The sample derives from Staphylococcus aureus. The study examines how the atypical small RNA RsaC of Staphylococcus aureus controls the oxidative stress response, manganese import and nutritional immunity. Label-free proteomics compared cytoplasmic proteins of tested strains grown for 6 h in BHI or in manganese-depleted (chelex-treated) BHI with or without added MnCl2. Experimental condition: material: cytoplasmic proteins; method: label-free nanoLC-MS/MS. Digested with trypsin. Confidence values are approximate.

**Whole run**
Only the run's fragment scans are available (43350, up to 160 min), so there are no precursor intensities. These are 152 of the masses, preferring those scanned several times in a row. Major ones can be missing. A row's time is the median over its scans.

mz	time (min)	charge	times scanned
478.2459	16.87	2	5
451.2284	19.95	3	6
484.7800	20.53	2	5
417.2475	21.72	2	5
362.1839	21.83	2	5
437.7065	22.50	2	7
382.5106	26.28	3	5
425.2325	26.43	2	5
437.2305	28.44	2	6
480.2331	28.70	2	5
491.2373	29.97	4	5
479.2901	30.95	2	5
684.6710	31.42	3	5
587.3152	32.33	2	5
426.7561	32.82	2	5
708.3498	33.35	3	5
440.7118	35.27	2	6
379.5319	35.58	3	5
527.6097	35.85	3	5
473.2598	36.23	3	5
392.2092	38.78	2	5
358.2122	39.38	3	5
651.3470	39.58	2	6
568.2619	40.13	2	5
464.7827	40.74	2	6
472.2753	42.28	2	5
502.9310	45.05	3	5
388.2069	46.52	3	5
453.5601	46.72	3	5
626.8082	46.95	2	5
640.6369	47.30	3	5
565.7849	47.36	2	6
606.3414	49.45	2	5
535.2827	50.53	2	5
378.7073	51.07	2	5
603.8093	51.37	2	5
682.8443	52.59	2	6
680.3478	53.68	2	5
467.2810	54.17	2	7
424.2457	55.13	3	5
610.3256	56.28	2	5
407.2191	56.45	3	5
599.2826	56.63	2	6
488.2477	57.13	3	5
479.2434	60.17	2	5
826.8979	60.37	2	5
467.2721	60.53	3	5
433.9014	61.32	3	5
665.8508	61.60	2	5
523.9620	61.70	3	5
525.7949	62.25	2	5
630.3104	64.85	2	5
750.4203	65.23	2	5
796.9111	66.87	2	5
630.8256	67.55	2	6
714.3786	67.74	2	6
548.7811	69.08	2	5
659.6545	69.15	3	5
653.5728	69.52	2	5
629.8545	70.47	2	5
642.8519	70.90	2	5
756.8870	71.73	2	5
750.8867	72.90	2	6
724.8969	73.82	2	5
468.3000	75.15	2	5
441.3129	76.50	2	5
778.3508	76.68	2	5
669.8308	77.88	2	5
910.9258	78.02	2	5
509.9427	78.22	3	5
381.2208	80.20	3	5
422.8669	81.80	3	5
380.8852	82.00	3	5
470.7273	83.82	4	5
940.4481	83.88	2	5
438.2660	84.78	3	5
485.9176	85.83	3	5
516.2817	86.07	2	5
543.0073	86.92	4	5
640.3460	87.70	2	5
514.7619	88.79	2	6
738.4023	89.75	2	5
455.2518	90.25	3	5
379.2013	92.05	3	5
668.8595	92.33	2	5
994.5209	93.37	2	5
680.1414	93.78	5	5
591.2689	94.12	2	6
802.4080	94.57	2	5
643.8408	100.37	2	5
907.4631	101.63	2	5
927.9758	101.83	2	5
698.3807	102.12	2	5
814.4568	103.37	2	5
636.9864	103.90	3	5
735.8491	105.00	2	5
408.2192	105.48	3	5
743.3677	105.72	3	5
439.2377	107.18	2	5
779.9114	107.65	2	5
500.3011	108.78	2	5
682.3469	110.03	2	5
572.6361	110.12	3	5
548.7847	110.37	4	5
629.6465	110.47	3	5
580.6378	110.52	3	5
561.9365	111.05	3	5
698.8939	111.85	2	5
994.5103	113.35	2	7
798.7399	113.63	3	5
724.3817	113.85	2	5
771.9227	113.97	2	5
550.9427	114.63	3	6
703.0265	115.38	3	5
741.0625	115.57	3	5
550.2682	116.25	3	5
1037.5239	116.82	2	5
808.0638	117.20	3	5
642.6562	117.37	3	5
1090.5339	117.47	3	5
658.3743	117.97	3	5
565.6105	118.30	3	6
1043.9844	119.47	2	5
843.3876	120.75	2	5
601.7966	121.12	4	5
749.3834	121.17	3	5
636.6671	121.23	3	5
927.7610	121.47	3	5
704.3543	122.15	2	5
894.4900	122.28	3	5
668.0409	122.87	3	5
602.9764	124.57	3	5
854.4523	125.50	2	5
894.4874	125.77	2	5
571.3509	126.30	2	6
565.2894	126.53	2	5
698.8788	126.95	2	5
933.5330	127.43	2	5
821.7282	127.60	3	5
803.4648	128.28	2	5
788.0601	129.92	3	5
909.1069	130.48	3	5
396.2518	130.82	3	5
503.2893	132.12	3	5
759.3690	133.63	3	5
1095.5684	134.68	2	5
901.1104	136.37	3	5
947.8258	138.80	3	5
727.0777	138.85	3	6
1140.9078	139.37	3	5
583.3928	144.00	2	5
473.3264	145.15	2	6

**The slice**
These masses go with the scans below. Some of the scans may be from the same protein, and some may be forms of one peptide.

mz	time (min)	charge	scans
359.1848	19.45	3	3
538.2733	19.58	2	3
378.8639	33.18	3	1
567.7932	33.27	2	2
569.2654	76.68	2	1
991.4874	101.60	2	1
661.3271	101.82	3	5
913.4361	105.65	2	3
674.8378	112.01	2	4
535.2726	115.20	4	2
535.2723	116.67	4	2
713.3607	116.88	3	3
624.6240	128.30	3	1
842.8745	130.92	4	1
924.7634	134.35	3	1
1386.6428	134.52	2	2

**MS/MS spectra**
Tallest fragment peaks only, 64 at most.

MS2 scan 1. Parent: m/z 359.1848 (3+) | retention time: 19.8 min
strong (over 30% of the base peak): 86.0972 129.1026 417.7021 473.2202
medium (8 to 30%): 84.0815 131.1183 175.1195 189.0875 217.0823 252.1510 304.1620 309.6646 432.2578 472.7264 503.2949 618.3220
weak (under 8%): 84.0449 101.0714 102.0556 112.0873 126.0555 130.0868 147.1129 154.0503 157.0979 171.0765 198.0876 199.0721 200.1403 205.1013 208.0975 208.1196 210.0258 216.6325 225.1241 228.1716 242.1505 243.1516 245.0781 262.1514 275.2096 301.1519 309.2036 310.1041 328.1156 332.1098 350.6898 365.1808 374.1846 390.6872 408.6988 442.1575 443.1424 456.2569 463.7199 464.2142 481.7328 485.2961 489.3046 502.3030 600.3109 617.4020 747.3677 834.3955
Rank 1: LQSEDAKER (0.99)
Protein: Catalase (katA, Q9L4S1)
Labelled peaks: 84.0449 = imm. E-H2O, 84.0815 = imm. K-NH3, 86.0972 = imm. L/I, 101.0714 = imm. Q, 102.0556 = imm. E, 112.0873 = imm. R-NH3, 175.1195 = y1+, 189.0875 = int(SE-CO), 199.0721 = int(SE-H2O), 200.1403 = int(AK), 208.1196 = y3-NH3++, 216.6325 = y3++, 217.0823 = int(SE), 225.1241 = b2-NH3+, 242.1505 = b2+, 245.0781 = int(ED), 252.1510 = y4++, 301.1519 = y5-NH3++, 304.1620 = y2+, 309.6646 = y5++, 332.1098 = int(SED), 365.1808 = y6-H2O++, 374.1846 = y6++, 408.6988 = y7-H2O++, 417.7021 = y7++, 432.2578 = y3+, 472.7264 = y8-H2O++, 473.2202 = y8-NH3++, 481.7328 = y8++, 503.2949 = y4+, 600.3109 = y5-H2O+, 618.3220 = y5+, 747.3677 = y6+, 834.3955 = y7+

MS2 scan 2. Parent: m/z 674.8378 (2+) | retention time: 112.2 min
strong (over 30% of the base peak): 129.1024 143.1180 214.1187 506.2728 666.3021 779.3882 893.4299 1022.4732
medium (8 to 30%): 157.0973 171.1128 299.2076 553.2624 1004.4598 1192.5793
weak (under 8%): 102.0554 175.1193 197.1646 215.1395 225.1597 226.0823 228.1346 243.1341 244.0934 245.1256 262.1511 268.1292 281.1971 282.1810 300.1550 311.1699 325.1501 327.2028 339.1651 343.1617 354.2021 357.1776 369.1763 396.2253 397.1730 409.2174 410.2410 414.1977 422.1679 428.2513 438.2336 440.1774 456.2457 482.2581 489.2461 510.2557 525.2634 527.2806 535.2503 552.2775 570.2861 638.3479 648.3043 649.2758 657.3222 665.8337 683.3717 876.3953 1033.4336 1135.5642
Rank 1: GVGIENIC[Carbamidomethyl]PFSR (0.99)
Protein: Catalase (katA, Q9L4S1) (or a close relative)
Labelled peaks: 102.0554 = imm. E, 129.1024 = a2+, 143.1180 = int(GI-CO), 157.0973 = b2+, 171.1128 = int(GI), 175.1193 = y1+, 214.1187 = b3+, 215.1395 = int(IE-CO), 226.0823 = int(EN-H2O), 228.1346 = int(NI), 243.1341 = int(IE), 244.0934 = int(EN), 245.1256 = y2-NH3+, 262.1511 = y2+, 299.2076 = a4+, 300.1550 = int(GIE), 327.2028 = b4+, 339.1651 = int(IEN-H2O), 357.1776 = int(IEN), 409.2174 = y3+, 414.1977 = int(GIEN), 428.2513 = a5+, 438.2336 = b5-H2O+, 456.2457 = b5+, 489.2461 = y4-NH3+, 506.2728 = y4+, 552.2775 = b6-H2O+, 553.2624 = b6-NH3+, 570.2861 = b6+, 649.2758 = y5-NH3+, 665.8337 = p-H2O++, 666.3021 = y5+, 683.3717 = b7+, 779.3882 = y6+, 876.3953 = y7-NH3+, 893.4299 = y7+, 1004.4598 = y8-H2O+, 1022.4732 = y8+, 1135.5642 = y9+, 1192.5793 = y10+

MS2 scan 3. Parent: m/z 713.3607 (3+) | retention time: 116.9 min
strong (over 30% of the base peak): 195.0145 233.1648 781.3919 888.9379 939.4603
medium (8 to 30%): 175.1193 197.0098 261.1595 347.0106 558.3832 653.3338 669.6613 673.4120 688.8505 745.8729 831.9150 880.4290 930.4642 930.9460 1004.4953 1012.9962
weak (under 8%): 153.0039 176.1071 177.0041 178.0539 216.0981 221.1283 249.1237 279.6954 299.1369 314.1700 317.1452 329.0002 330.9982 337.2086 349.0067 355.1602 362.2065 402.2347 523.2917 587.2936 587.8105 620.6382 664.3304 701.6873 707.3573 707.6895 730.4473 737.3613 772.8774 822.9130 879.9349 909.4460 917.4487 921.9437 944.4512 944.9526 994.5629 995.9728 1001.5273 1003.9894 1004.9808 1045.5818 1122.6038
Rank 1: IFTNTANAMEGVTDDVKRR (0.99)
Protein: Catalase (katA, Q9L4S1)
Labelled peaks: 175.1193 = y1+, 216.0981 = int(TN), 221.1283 = int(FT-CO), 233.1648 = a2+, 249.1237 = int(FT), 261.1595 = b2+, 279.6954 = y4++, 299.1369 = int(TNT-H2O), 317.1452 = int(TNT), 337.2086 = y5++, 362.2065 = b3+, 523.2917 = y9++, 558.3832 = y4+, 587.8105 = y10++, 653.3338 = y11++, 673.4120 = y5+, 688.8505 = y12++, 707.3573 = p-H2O+++, 707.6895 = p-NH3+++, 737.3613 = y13-NH3++, 745.8729 = y13++, 772.8774 = y14-NH3++, 781.3919 = y14++, 822.9130 = y15-H2O++, 831.9150 = y15++, 879.9349 = y16-H2O++, 880.4290 = y16-NH3++, 888.9379 = y16++, 930.4642 = y17-H2O++, 930.9460 = y17-NH3++, 939.4603 = y17++, 1003.9894 = y18-H2O++, 1004.4953 = y18-H2O++ 13C, 1012.9962 = y18++, 1045.5818 = y9+

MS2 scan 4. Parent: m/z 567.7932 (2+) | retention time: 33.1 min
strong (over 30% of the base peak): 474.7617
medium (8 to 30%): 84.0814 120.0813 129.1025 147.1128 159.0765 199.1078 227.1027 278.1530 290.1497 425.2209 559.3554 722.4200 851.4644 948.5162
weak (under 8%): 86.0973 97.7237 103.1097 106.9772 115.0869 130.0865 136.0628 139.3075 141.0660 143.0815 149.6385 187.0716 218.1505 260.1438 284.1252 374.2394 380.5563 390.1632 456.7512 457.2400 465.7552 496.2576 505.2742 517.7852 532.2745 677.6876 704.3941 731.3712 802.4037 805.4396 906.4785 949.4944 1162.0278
Rank 1: ADPEYGKGVAK (0.99)
Protein: Catalase (katA, Q9L4S1)
Labelled peaks: 84.0814 = imm. K-NH3, 129.1025 = y1-H2O+, 130.0865 = y1-NH3+, 147.1128 = y1+, 159.0765 = a2+, 187.0716 = b2+, 199.1078 = int(PE-CO), 218.1505 = y2+, 227.1027 = int(PE), 284.1252 = b3+, 374.2394 = y4+, 390.1632 = int(PEY), 465.7552 = y9-H2O++, 474.7617 = y9++, 532.2745 = y10++, 559.3554 = y6+, 722.4200 = y7+, 851.4644 = y8+, 948.5162 = y9+

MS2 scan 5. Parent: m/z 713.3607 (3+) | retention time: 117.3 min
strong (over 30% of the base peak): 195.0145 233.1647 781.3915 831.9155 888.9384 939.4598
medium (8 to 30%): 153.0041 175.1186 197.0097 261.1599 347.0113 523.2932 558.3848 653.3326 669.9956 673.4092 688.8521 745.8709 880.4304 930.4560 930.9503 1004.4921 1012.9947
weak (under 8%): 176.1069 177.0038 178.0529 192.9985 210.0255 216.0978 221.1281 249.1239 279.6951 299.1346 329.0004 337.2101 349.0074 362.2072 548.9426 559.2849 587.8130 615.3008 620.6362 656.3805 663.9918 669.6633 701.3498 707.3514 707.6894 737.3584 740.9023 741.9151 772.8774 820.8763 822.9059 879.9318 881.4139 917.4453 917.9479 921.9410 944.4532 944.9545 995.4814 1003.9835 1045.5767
Same precursor as scan 3 and at about the same time. The peaks in common include that scan's y11++, y12++, y13++, y14++, y15++, y16++, y17++ and y18++.
Rank 1: IFTNTANAMEGVTDDVKRR (0.99)
Protein: Catalase (katA, Q9L4S1)
Labelled peaks: 175.1186 = y1+, 216.0978 = int(TN), 221.1281 = int(FT-CO), 233.1647 = a2+, 249.1239 = int(FT), 261.1599 = b2+, 279.6951 = y4++, 337.2101 = y5++, 362.2072 = b3+, 523.2932 = y9++, 558.3848 = y4+, 559.2849 = b5-H2O+, 587.8130 = y10++, 653.3326 = y11++, 656.3805 = y5-NH3+, 673.4092 = y5+, 688.8521 = y12++, 707.3514 = p-H2O+++, 707.6894 = p-NH3+++, 737.3584 = y13-NH3++, 745.8709 = y13++, 772.8774 = y14-NH3++, 781.3915 = y14++, 822.9059 = y15-H2O++, 831.9155 = y15++, 879.9318 = y16-H2O++, 880.4304 = y16-NH3++, 888.9384 = y16++, 930.4560 = y17-H2O++, 930.9503 = y17-NH3++, 939.4598 = y17++, 1003.9835 = y18-H2O++, 1004.4921 = y18-H2O++ 13C, 1012.9947 = y18++, 1045.5767 = y9+

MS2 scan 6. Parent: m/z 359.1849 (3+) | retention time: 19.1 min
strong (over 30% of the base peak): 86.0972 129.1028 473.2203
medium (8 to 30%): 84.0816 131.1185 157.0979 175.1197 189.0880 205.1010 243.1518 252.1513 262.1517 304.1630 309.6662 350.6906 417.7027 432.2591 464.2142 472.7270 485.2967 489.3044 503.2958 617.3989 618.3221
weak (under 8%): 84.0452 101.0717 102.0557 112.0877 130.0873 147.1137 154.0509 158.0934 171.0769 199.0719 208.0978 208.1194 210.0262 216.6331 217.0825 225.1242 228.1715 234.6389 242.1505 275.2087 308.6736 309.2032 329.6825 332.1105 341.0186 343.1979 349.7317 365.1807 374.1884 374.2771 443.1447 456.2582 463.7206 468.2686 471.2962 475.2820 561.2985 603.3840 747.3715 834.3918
Same precursor as scan 1. Shared peaks include that scan's y4+, y4++, y5+, y5++, y6+, y6++, y7+ and y7++.
Rank 1: LQSEDAKER (0.99)
Protein: Catalase (katA, Q9L4S1)
Labelled peaks: 84.0452 = imm. E-H2O, 84.0816 = imm. K-NH3, 86.0972 = imm. L/I, 101.0717 = imm. Q, 102.0557 = imm. E, 112.0877 = imm. R-NH3, 158.0934 = y1-NH3+, 175.1197 = y1+, 189.0880 = int(SE-CO), 199.0719 = int(SE-H2O), 208.1194 = y3-NH3++, 216.6331 = y3++, 217.0825 = int(SE), 225.1242 = b2-NH3+, 242.1505 = b2+, 252.1513 = y4++, 304.1630 = y2+, 309.6662 = y5++, 332.1105 = int(SED), 365.1807 = y6-H2O++, 374.1884 = y6++, 417.7027 = y7++, 432.2591 = y3+, 472.7270 = y8-H2O++, 473.2203 = y8-NH3++, 503.2958 = y4+, 618.3221 = y5+, 747.3715 = y6+, 834.3918 = y7+

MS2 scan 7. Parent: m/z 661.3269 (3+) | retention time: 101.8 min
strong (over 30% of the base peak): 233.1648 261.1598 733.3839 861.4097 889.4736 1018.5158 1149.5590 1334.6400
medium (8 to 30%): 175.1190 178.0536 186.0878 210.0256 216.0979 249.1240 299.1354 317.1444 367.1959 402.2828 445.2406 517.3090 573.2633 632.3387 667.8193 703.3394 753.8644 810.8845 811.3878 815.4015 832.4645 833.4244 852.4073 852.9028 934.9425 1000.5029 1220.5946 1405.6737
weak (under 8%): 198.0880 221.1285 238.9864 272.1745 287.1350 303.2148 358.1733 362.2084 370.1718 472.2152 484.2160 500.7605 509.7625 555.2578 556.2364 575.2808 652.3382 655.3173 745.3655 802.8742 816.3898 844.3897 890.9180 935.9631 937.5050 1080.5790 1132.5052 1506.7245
Against scan 3, the neutral mass is about 156.10 Da lighter. Shared peaks include that scan's b2+, b3+ and y1+. Moved by the same mass, divided by the ion's charge: scan 3's y4+ to 402.2828 (y3+ here), y5+ to 517.3090 (y4+ here), y9+ to 889.4736 (y8+ here), y9++ to 445.2406 (y8++ here), y10++ to 509.7625 (y9++ here).
Rank 1: IFTNTANAMEGVTDDVKR (0.99)
Protein: Catalase (katA, Q9L4S1)
Labelled peaks: 175.1190 = y1+, 186.0878 = int(AN), 198.0880 = int(TN-H2O), 216.0979 = int(TN), 221.1285 = int(FT-CO), 233.1648 = a2+, 249.1240 = int(FT), 261.1598 = b2+, 287.1350 = int(NTA), 299.1354 = int(TNT-H2O), 303.2148 = y2+, 317.1444 = int(TNT), 358.1733 = int(TANA), 362.2084 = b3+, 367.1959 = y6++, 402.2828 = y3+, 445.2406 = y8++, 500.7605 = y9-H2O++, 509.7625 = y9++, 517.3090 = y4+, 575.2808 = y10++, 632.3387 = y5+, 655.3173 = p-H2O+++, 667.8193 = y12++, 703.3394 = y13++, 733.3839 = y6+, 753.8644 = y14++, 810.8845 = y15++, 811.3878 = y15++ 13C, 815.4015 = b8-H2O+, 816.3898 = b8-NH3+, 852.4073 = y16-H2O++, 852.9028 = y16-NH3++, 861.4097 = y16++, 889.4736 = y8+, 934.9425 = y17++, 1000.5029 = y9-H2O+, 1018.5158 = y9+, 1132.5052 = b11-H2O+, 1149.5590 = y10+, 1220.5946 = y11+, 1334.6400 = y12+, 1405.6737 = y13+, 1506.7245 = y14+

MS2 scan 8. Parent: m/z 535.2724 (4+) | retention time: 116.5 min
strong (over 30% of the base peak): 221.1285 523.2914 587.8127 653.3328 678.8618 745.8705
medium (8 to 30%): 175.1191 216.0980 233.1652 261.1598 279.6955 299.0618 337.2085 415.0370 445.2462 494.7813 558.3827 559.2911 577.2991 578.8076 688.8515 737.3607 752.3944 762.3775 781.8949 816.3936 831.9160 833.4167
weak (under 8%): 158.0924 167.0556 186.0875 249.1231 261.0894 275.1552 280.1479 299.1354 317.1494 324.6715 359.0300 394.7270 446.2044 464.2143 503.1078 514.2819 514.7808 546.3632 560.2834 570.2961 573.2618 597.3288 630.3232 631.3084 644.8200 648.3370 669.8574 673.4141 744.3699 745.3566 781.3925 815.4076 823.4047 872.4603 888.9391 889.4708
Same neutral mass as scan 3, at another charge and at about the same time. Recurring here: scan 3's y9++, y10++, y11++, y12++, y13++, y14++, y15++ and y16++.
Rank 1: IFTNTANAMEGVTDDVKRR (0.99)
Protein: Catalase (katA, Q9L4S1)
Labelled peaks: 158.0924 = y1-NH3+, 175.1191 = y1+, 186.0875 = int(AN), 216.0980 = int(TN), 221.1285 = int(FT-CO), 233.1652 = a2+, 249.1231 = int(FT), 261.0894 = int(ME), 261.1598 = b2+, 279.6955 = y4++, 337.2085 = y5++, 394.7270 = y6++, 445.2462 = y7++, 464.2143 = int(FTNT), 494.7813 = y8++, 514.2819 = y9-H2O++, 514.7808 = y9-NH3++, 523.2914 = y9++, 558.3827 = y4+, 559.2911 = b5-H2O+, 577.2991 = b5+, 578.8076 = y10-H2O++, 587.8127 = y10++, 630.3232 = b6-H2O+, 631.3084 = b6-NH3+, 644.8200 = y11-NH3++, 648.3370 = b6+, 653.3328 = y11++, 673.4141 = y5+, 688.8515 = y12++, 737.3607 = y13-NH3++, 744.3699 = b7-H2O+, 745.3566 = b7-NH3+, 745.8705 = y13++, 762.3775 = b7+, 781.3925 = y14++, 781.8949 = y14++ 13C, 815.4076 = b8-H2O+, 816.3936 = b8-NH3+, 823.4047 = y15-NH3++, 831.9160 = y15++, 833.4167 = b8+, 872.4603 = y7-NH3+, 888.9391 = y16++

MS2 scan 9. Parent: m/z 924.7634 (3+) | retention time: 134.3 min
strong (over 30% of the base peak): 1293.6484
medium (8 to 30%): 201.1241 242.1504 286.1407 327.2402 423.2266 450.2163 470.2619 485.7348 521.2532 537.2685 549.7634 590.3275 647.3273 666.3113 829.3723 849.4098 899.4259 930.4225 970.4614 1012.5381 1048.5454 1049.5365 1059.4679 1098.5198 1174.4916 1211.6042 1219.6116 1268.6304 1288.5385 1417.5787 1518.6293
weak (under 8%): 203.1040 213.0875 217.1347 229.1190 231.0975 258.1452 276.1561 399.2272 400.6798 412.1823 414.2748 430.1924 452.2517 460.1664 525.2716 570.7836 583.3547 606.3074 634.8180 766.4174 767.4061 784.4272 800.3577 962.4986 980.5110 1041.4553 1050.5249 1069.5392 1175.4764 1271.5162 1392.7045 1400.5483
Rank 1: ALGIDINSIDLETENDETYENFEK (0.99)
Protein: Catalase (katA, Q9L4S1)
Labelled peaks: 242.1504 = b3+, 258.1452 = y2-H2O+, 276.1561 = y2+, 286.1407 = int(GID), 399.2272 = int(LGID), 423.2266 = y3+, 430.1924 = int(DINS), 452.2517 = b5-H2O+, 460.1664 = int(TEND), 470.2619 = b5+, 537.2685 = y4+, 666.3113 = y5+, 766.4174 = b8-H2O+, 784.4272 = b8+, 829.3723 = y6+, 930.4225 = y7+, 1012.5381 = b10+, 1041.4553 = y8-H2O+, 1059.4679 = y8+, 1174.4916 = y9+, 1271.5162 = y10-NH3+, 1288.5385 = y10+, 1400.5483 = y11-NH3+, 1417.5787 = y11+, 1518.6293 = y12+

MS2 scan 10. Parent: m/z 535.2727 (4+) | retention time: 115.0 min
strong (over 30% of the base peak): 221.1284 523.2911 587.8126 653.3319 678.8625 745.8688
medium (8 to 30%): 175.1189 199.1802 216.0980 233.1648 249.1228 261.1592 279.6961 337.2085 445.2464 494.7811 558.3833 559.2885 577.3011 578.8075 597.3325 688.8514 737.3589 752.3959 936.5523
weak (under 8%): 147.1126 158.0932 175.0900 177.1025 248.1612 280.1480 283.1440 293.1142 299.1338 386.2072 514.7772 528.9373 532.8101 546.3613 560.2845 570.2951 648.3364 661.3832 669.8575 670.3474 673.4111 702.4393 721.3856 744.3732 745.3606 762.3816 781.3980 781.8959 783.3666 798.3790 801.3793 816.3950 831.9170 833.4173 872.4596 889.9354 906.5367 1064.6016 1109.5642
Same precursor as scan 8. The peaks in common include scan 8's y8++, y9++, y10++, y11++, y12++, y13++, y14++ and y15++.
Rank 1: IFTNTANAMEGVTDDVKRR (0.99)
Protein: Catalase (katA, Q9L4S1)
Labelled peaks: 158.0932 = y1-NH3+, 175.1189 = y1+, 216.0980 = int(TN), 221.1284 = int(FT-CO), 233.1648 = a2+, 249.1228 = int(FT), 261.1592 = b2+, 279.6961 = y4++, 337.2085 = y5++, 386.2072 = y6-NH3++, 445.2464 = y7++, 494.7811 = y8++, 514.7772 = y9-NH3++, 523.2911 = y9++, 558.3833 = y4+, 559.2885 = b5-H2O+, 577.3011 = b5+, 578.8075 = y10-H2O++, 587.8126 = y10++, 648.3364 = b6+, 653.3319 = y11++, 673.4111 = y5+, 688.8514 = y12++, 737.3589 = y13-NH3++, 744.3732 = b7-H2O+, 745.3606 = b7-NH3+, 745.8688 = y13++, 762.3816 = b7+, 781.3980 = y14++, 781.8959 = y14++ 13C, 816.3950 = b8-NH3+, 831.9170 = y15++, 833.4173 = b8+, 872.4596 = y7-NH3+

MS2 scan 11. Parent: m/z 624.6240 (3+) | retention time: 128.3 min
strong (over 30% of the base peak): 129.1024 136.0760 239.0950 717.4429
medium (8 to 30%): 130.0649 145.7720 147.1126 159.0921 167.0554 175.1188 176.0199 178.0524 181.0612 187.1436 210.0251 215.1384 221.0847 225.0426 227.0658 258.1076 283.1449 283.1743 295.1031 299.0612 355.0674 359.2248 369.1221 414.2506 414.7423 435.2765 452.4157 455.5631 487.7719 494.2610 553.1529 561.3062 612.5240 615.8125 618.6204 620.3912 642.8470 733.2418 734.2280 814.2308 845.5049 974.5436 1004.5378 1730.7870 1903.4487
Rank 1: QDDDNYFEQPGKLFR (0.99)
Protein: Catalase (katA, Q9L4S1) (or a close relative)
Labelled peaks: 136.0760 = imm. Y, 175.1188 = y1+, 227.0658 = b2-NH3+, 359.2248 = y6++, 414.7423 = y7-NH3++, 435.2765 = y3+, 487.7719 = y8++, 561.3062 = y9++, 618.6204 = p-H2O+++, 620.3912 = y5+, 642.8470 = y10++, 717.4429 = y6+, 733.2418 = b6-H2O+, 734.2280 = b6-NH3+, 845.5049 = y7+, 974.5436 = y8+

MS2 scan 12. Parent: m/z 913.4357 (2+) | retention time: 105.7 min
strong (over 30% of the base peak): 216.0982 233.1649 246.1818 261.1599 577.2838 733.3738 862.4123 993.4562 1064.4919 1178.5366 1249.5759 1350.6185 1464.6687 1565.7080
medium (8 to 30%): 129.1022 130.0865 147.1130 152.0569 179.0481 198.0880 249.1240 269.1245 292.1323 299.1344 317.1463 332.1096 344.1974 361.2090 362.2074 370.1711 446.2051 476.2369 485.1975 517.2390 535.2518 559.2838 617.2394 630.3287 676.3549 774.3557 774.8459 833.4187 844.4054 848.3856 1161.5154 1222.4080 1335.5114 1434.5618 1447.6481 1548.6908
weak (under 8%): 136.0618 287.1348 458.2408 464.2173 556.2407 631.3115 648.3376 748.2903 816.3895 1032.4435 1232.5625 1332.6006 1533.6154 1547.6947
Against scan 7, this peptide measures about 156.10 Da lighter. Recurring here: scan 7's b2+ and b3+. Shifted by that mass: scan 7's y2+ to 147.1130 (y1+ here), y3+ to 246.1818 (y2+ here), y4+ to 361.2090 (y3+ here), y5+ to 476.2369 (y4+ here), y6+ to 577.2838 (y5+ here).
Rank 1: IFTNTANAMEGVTDDVK (0.99)
Protein: Catalase (katA, Q9L4S1)
Labelled peaks: 129.1022 = y1-H2O+, 130.0865 = y1-NH3+, 147.1130 = y1+, 198.0880 = int(TN-H2O), 216.0982 = int(TN), 233.1649 = a2+, 246.1818 = y2+, 249.1240 = int(FT), 261.1599 = b2+, 269.1245 = int(NTA-H2O), 287.1348 = int(NTA), 299.1344 = int(TNT-H2O), 317.1463 = int(TNT), 332.1096 = int(TDD), 344.1974 = b3-H2O+, 361.2090 = y3+, 362.2074 = b3+, 458.2408 = b4-H2O+, 464.2173 = int(FTNT), 476.2369 = y4+, 559.2838 = b5-H2O+, 577.2838 = y5+, 630.3287 = b6-H2O+, 631.3115 = b6-NH3+, 648.3376 = b6+, 676.3549 = y6+, 733.3738 = y7+, 774.3557 = y15-H2O++, 774.8459 = y15-NH3++, 816.3895 = b8-NH3+, 833.4187 = b8+, 844.4054 = y8-H2O+, 848.3856 = y16-NH3++, 862.4123 = y8+, 993.4562 = y9+, 1064.4919 = y10+, 1161.5154 = y11-NH3+, 1178.5366 = y11+, 1232.5625 = b12-NH3+, 1249.5759 = b12+, 1447.6481 = b14-H2O+, 1464.6687 = y14+, 1547.6947 = y15-H2O+, 1548.6908 = y15-NH3+, 1565.7080 = y15+

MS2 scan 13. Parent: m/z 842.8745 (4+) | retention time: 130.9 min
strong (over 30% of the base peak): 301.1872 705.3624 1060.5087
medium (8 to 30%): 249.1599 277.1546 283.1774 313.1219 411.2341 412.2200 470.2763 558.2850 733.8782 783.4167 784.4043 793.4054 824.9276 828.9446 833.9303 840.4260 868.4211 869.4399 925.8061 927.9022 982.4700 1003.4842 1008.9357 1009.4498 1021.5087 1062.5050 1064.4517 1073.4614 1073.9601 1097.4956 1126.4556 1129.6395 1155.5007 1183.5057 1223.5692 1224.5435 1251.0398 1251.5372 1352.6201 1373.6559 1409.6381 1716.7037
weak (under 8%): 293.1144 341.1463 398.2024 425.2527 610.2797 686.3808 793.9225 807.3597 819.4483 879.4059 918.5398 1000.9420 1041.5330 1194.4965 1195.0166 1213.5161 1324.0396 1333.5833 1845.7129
Rank 1: KPPFPTDGYGYEYNQRQDDDNYFEQPGK (0.99)
Protein: Catalase (katA, Q9L4S1) (or a close relative)
Labelled peaks: 283.1774 = y3-H2O+, 293.1144 = int(YE), 301.1872 = y3+, 411.2341 = y4-H2O+, 412.2200 = y4-NH3+, 470.2763 = b4+, 558.2850 = y5+, 705.3624 = y6+, 783.4167 = b7+, 840.4260 = b8+, 868.4211 = y7+, 879.4059 = b15++, 982.4700 = y8+, 1003.4842 = b9+, 1008.9357 = y16++, 1060.5087 = b10+, 1064.4517 = y17-H2O++, 1073.4614 = y17++, 1073.9601 = y17++ 13C, 1097.4956 = y9+, 1183.5057 = y19++, 1194.4965 = y10-H2O+, 1223.5692 = b11+, 1251.0398 = b21++, 1251.5372 = b21++ 13C, 1324.0396 = b22-NH3++, 1352.6201 = b12+

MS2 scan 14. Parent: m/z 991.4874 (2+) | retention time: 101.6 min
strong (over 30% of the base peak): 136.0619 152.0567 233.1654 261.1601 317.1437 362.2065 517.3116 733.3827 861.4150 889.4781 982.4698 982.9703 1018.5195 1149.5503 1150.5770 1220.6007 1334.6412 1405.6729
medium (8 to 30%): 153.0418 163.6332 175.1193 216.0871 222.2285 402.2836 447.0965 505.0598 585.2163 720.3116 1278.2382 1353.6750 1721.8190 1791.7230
Same neutral mass as scan 7, in a different charge state and at about the same time. Recurring here: scan 7's y6+, y8+, y9+, y10+, y11+, y12+, y13+ and y16++.
Rank 1: IFTNTANAMEGVTDDVKR (0.99)
Protein: Catalase (katA, Q9L4S1)
Labelled peaks: 175.1193 = y1+, 233.1654 = a2+, 261.1601 = b2+, 317.1437 = int(TNT), 362.2065 = b3+, 402.2836 = y3+, 517.3116 = y4+, 733.3827 = y6+, 861.4150 = y16++, 889.4781 = y8+, 982.9703 = p-NH3++, 1018.5195 = y9+, 1149.5503 = y10+, 1220.6007 = y11+, 1334.6412 = y12+, 1405.6729 = y13+, 1721.8190 = y16+

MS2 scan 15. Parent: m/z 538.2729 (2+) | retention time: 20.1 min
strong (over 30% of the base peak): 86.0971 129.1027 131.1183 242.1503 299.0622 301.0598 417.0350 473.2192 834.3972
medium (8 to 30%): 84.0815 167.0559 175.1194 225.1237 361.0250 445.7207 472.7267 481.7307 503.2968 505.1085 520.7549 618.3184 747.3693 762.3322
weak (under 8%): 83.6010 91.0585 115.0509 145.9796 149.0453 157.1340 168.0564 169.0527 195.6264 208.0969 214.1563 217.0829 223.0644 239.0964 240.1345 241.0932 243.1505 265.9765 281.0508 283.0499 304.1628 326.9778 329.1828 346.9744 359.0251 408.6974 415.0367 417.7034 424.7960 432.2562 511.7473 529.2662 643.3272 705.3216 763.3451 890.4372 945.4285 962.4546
The same neutral mass as scan 1, in a different charge state and at about the same time. The peaks in common include scan 1's y2+, y3+, y4+, y5+, y6+, y7+, y7++ and y8++.
Rank 1: LQSEDAKER (0.99)
Protein: Catalase (katA, Q9L4S1)
Labelled peaks: 84.0815 = imm. K-NH3, 86.0971 = imm. L/I, 175.1194 = y1+, 214.1563 = a2+, 217.0829 = int(SE), 225.1237 = b2-NH3+, 242.1503 = b2+, 304.1628 = y2+, 329.1828 = b3+, 408.6974 = y7-H2O++, 417.7034 = y7++, 432.2562 = y3+, 472.7267 = y8-H2O++, 473.2192 = y8-NH3++, 481.7307 = y8++, 503.2968 = y4+, 529.2662 = p-H2O++, 618.3184 = y5+, 747.3693 = y6+, 834.3972 = y7+, 945.4285 = y8-NH3+, 962.4546 = y8+

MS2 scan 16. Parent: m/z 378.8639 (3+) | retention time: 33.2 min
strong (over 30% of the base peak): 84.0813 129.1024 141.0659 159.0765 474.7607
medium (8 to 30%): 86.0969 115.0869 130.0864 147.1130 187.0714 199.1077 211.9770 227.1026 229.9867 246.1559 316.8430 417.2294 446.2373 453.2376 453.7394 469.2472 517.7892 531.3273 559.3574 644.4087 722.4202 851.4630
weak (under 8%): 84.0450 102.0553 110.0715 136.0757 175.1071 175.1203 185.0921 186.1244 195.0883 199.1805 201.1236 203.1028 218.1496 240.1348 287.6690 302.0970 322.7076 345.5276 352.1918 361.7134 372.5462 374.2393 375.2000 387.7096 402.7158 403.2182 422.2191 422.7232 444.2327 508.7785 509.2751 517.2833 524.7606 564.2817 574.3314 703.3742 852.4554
The same neutral mass as scan 4, at another charge and at about the same time. The peaks in common include scan 4's b2+, y1+, y2+, y4+, y6+, y7+, y8+ and y9++.
Rank 1: ADPEYGKGVAK (0.99)
Protein: Catalase (katA, Q9L4S1)
Labelled peaks: 84.0450 = imm. E-H2O, 84.0813 = imm. K-NH3, 102.0553 = imm. E, 129.1024 = y1-H2O+, 130.0864 = y1-NH3+, 136.0757 = imm. Y, 147.1130 = y1+, 159.0765 = a2+, 187.0714 = b2+, 201.1236 = y2-NH3+, 218.1496 = y2+, 316.8430 = y9+++, 361.7134 = y7++, 374.2393 = y4+, 417.2294 = y8-H2O++, 474.7607 = y9++, 559.3574 = y6+, 722.4202 = y7+, 851.4630 = y8+
Probably co-isolated: VKTTEKAEAR [z=3] - 175.1203 = y1+, 246.1559 = y2+, 375.2000 = y3+, 446.2373 = y4+, 574.3314 = y5+, 703.3742 = y6+

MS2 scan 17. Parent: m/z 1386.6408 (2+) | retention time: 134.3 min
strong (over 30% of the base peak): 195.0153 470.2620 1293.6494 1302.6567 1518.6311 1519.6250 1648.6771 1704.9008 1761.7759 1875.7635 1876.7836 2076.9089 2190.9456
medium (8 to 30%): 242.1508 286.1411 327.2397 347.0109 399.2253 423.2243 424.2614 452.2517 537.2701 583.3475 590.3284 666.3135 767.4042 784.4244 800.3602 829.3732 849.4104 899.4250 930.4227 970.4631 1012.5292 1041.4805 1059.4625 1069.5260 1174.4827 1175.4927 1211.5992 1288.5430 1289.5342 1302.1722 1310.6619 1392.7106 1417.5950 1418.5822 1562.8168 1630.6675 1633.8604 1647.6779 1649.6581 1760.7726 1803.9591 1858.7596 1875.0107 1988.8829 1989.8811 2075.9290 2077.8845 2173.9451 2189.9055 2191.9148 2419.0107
The same neutral mass as scan 9, in a different charge state and at about the same time. Recurring here: that scan's y5+, y6+, y7+, y8+, y9+, y10+, y11+ and y12+.
Rank 1: ALGIDINSIDLETENDETYENFEK (0.99)
Protein: Catalase (katA, Q9L4S1)
Labelled peaks: 242.1508 = b3+, 286.1411 = int(GID), 399.2253 = int(LGID), 423.2243 = y3+, 452.2517 = b5-H2O+, 470.2620 = b5+, 537.2701 = y4+, 583.3475 = b6+, 666.3135 = y5+, 767.4042 = b8-NH3+, 784.4244 = b8+, 829.3732 = y6+, 930.4227 = y7+, 1012.5292 = b10+, 1059.4625 = y8+, 1174.4827 = y9+, 1175.4927 = y9+ 13C, 1288.5430 = y10+, 1417.5950 = y11+, 1518.6311 = y12+, 1519.6250 = y12+ 13C, 1630.6675 = y13-NH3+, 1647.6779 = y13+, 1648.6771 = y13+ 13C, 1760.7726 = y14+, 1761.7759 = y14+ 13C, 1858.7596 = y15-NH3+, 1875.7635 = y15+, 1988.8829 = y16+, 2075.9290 = y17+, 2189.9055 = y18+

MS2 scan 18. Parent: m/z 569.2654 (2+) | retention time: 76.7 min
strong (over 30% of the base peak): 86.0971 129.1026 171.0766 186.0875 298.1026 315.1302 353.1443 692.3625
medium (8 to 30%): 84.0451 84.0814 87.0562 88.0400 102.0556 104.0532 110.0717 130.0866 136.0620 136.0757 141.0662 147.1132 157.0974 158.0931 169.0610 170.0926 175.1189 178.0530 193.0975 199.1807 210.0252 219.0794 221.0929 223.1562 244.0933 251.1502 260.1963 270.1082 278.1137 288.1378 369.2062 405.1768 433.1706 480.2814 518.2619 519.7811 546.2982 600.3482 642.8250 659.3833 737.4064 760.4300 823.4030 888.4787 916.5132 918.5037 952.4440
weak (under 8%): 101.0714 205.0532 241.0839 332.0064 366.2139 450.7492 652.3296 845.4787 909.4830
Rank 1: ANEMPDGYLK (0.99)
Protein: Iron binding protein from the HesB_IscA_SufA family (sufA, A0A390C0L7)
Labelled peaks: 84.0451 = imm. E-H2O, 84.0814 = imm. K-NH3, 86.0971 = imm. L/I, 87.0562 = imm. N, 88.0400 = imm. D, 102.0556 = imm. E, 104.0532 = imm. M, 129.1026 = y1-H2O+, 130.0866 = y1-NH3+, 136.0757 = imm. Y, 147.1132 = y1+, 158.0931 = a2+, 169.0610 = b2-NH3+, 186.0875 = b2+, 260.1963 = y2+, 270.1082 = int(PDG), 298.1026 = b3-NH3+, 315.1302 = b3+, 433.1706 = int(PDGY), 480.2814 = y4+, 692.3625 = y6+, 823.4030 = y7+, 952.4440 = y8+
Probably co-isolated: GYGTTLGNSLR [z=2] - 175.1189 = y1+, 221.0929 = b2+, 278.1137 = b3+, 546.2982 = y5+, 659.3833 = y6+, 760.4300 = y7+, 918.5037 = y9+

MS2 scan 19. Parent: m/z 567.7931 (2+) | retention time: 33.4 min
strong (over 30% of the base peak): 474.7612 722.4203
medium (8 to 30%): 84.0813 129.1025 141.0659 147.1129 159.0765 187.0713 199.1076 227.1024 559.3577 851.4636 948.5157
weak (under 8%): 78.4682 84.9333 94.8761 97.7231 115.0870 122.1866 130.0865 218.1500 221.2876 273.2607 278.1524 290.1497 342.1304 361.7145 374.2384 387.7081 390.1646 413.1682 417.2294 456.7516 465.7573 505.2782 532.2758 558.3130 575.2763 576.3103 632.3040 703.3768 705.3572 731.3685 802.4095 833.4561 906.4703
Same precursor as scan 4 and at about the same time. Shared peaks include that scan's y2+, y4+, y6+, y7+, y8+, y9+, y9++ and y10++.
Rank 1: ADPEYGKGVAK (0.99)
Protein: Catalase (katA, Q9L4S1)
Labelled peaks: 84.0813 = imm. K-NH3, 129.1025 = y1-H2O+, 130.0865 = y1-NH3+, 147.1129 = y1+, 159.0765 = a2+, 187.0713 = b2+, 199.1076 = int(PE-CO), 218.1500 = y2+, 227.1024 = int(PE), 342.1304 = int(DPE), 361.7145 = y7++, 374.2384 = y4+, 390.1646 = int(PEY), 413.1682 = b4+, 417.2294 = y8-H2O++, 465.7573 = y9-H2O++, 474.7612 = y9++, 532.2758 = y10++, 559.3577 = y6+, 632.3040 = int(PEYGKG), 722.4203 = y7+, 833.4561 = y8-H2O+, 851.4636 = y8+, 948.5157 = y9+

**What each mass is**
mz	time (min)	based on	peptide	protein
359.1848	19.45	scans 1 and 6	LQSEDAKER	katA
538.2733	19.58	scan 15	LQSEDAKER	katA
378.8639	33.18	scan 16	ADPEYGKGVAK	katA
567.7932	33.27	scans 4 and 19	ADPEYGKGVAK	katA
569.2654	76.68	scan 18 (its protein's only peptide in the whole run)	ANEMPDGYLK	sufA (rests on one peptide)
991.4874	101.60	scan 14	IFTNTANAMEGVTDDVKR	katA
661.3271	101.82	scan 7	IFTNTANAMEGVTDDVKR	katA
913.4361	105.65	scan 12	IFTNTANAMEGVTDDVK	katA
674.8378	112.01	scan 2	GVGIENIC[Carbamidomethyl]PFSR	katA (or a close relative)
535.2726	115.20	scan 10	IFTNTANAMEGVTDDVKRR	katA
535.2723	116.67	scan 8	IFTNTANAMEGVTDDVKRR	katA
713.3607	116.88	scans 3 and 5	IFTNTANAMEGVTDDVKRR	katA
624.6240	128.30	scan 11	QDDDNYFEQPGKLFR	katA (or a close relative)
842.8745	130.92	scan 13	KPPFPTDGYGYEYNQRQDDDNYFEQPGK	katA (or a close relative)
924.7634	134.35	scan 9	ALGIDINSIDLETENDETYENFEK	katA
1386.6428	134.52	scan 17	ALGIDINSIDLETENDETYENFEK	katA

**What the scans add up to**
- Scans 1, 2, 3, 4, 5, 6, 7, 8, 9, 10, 11, 12, 13, 14, 15, 16, 17 and 19: 9 peptides of Catalase (katA, Q9L4S1). These scans cover residues 361-372, 405-463 and 471-505 of its 505 residues. 3 of the peptides could also come from a close relative.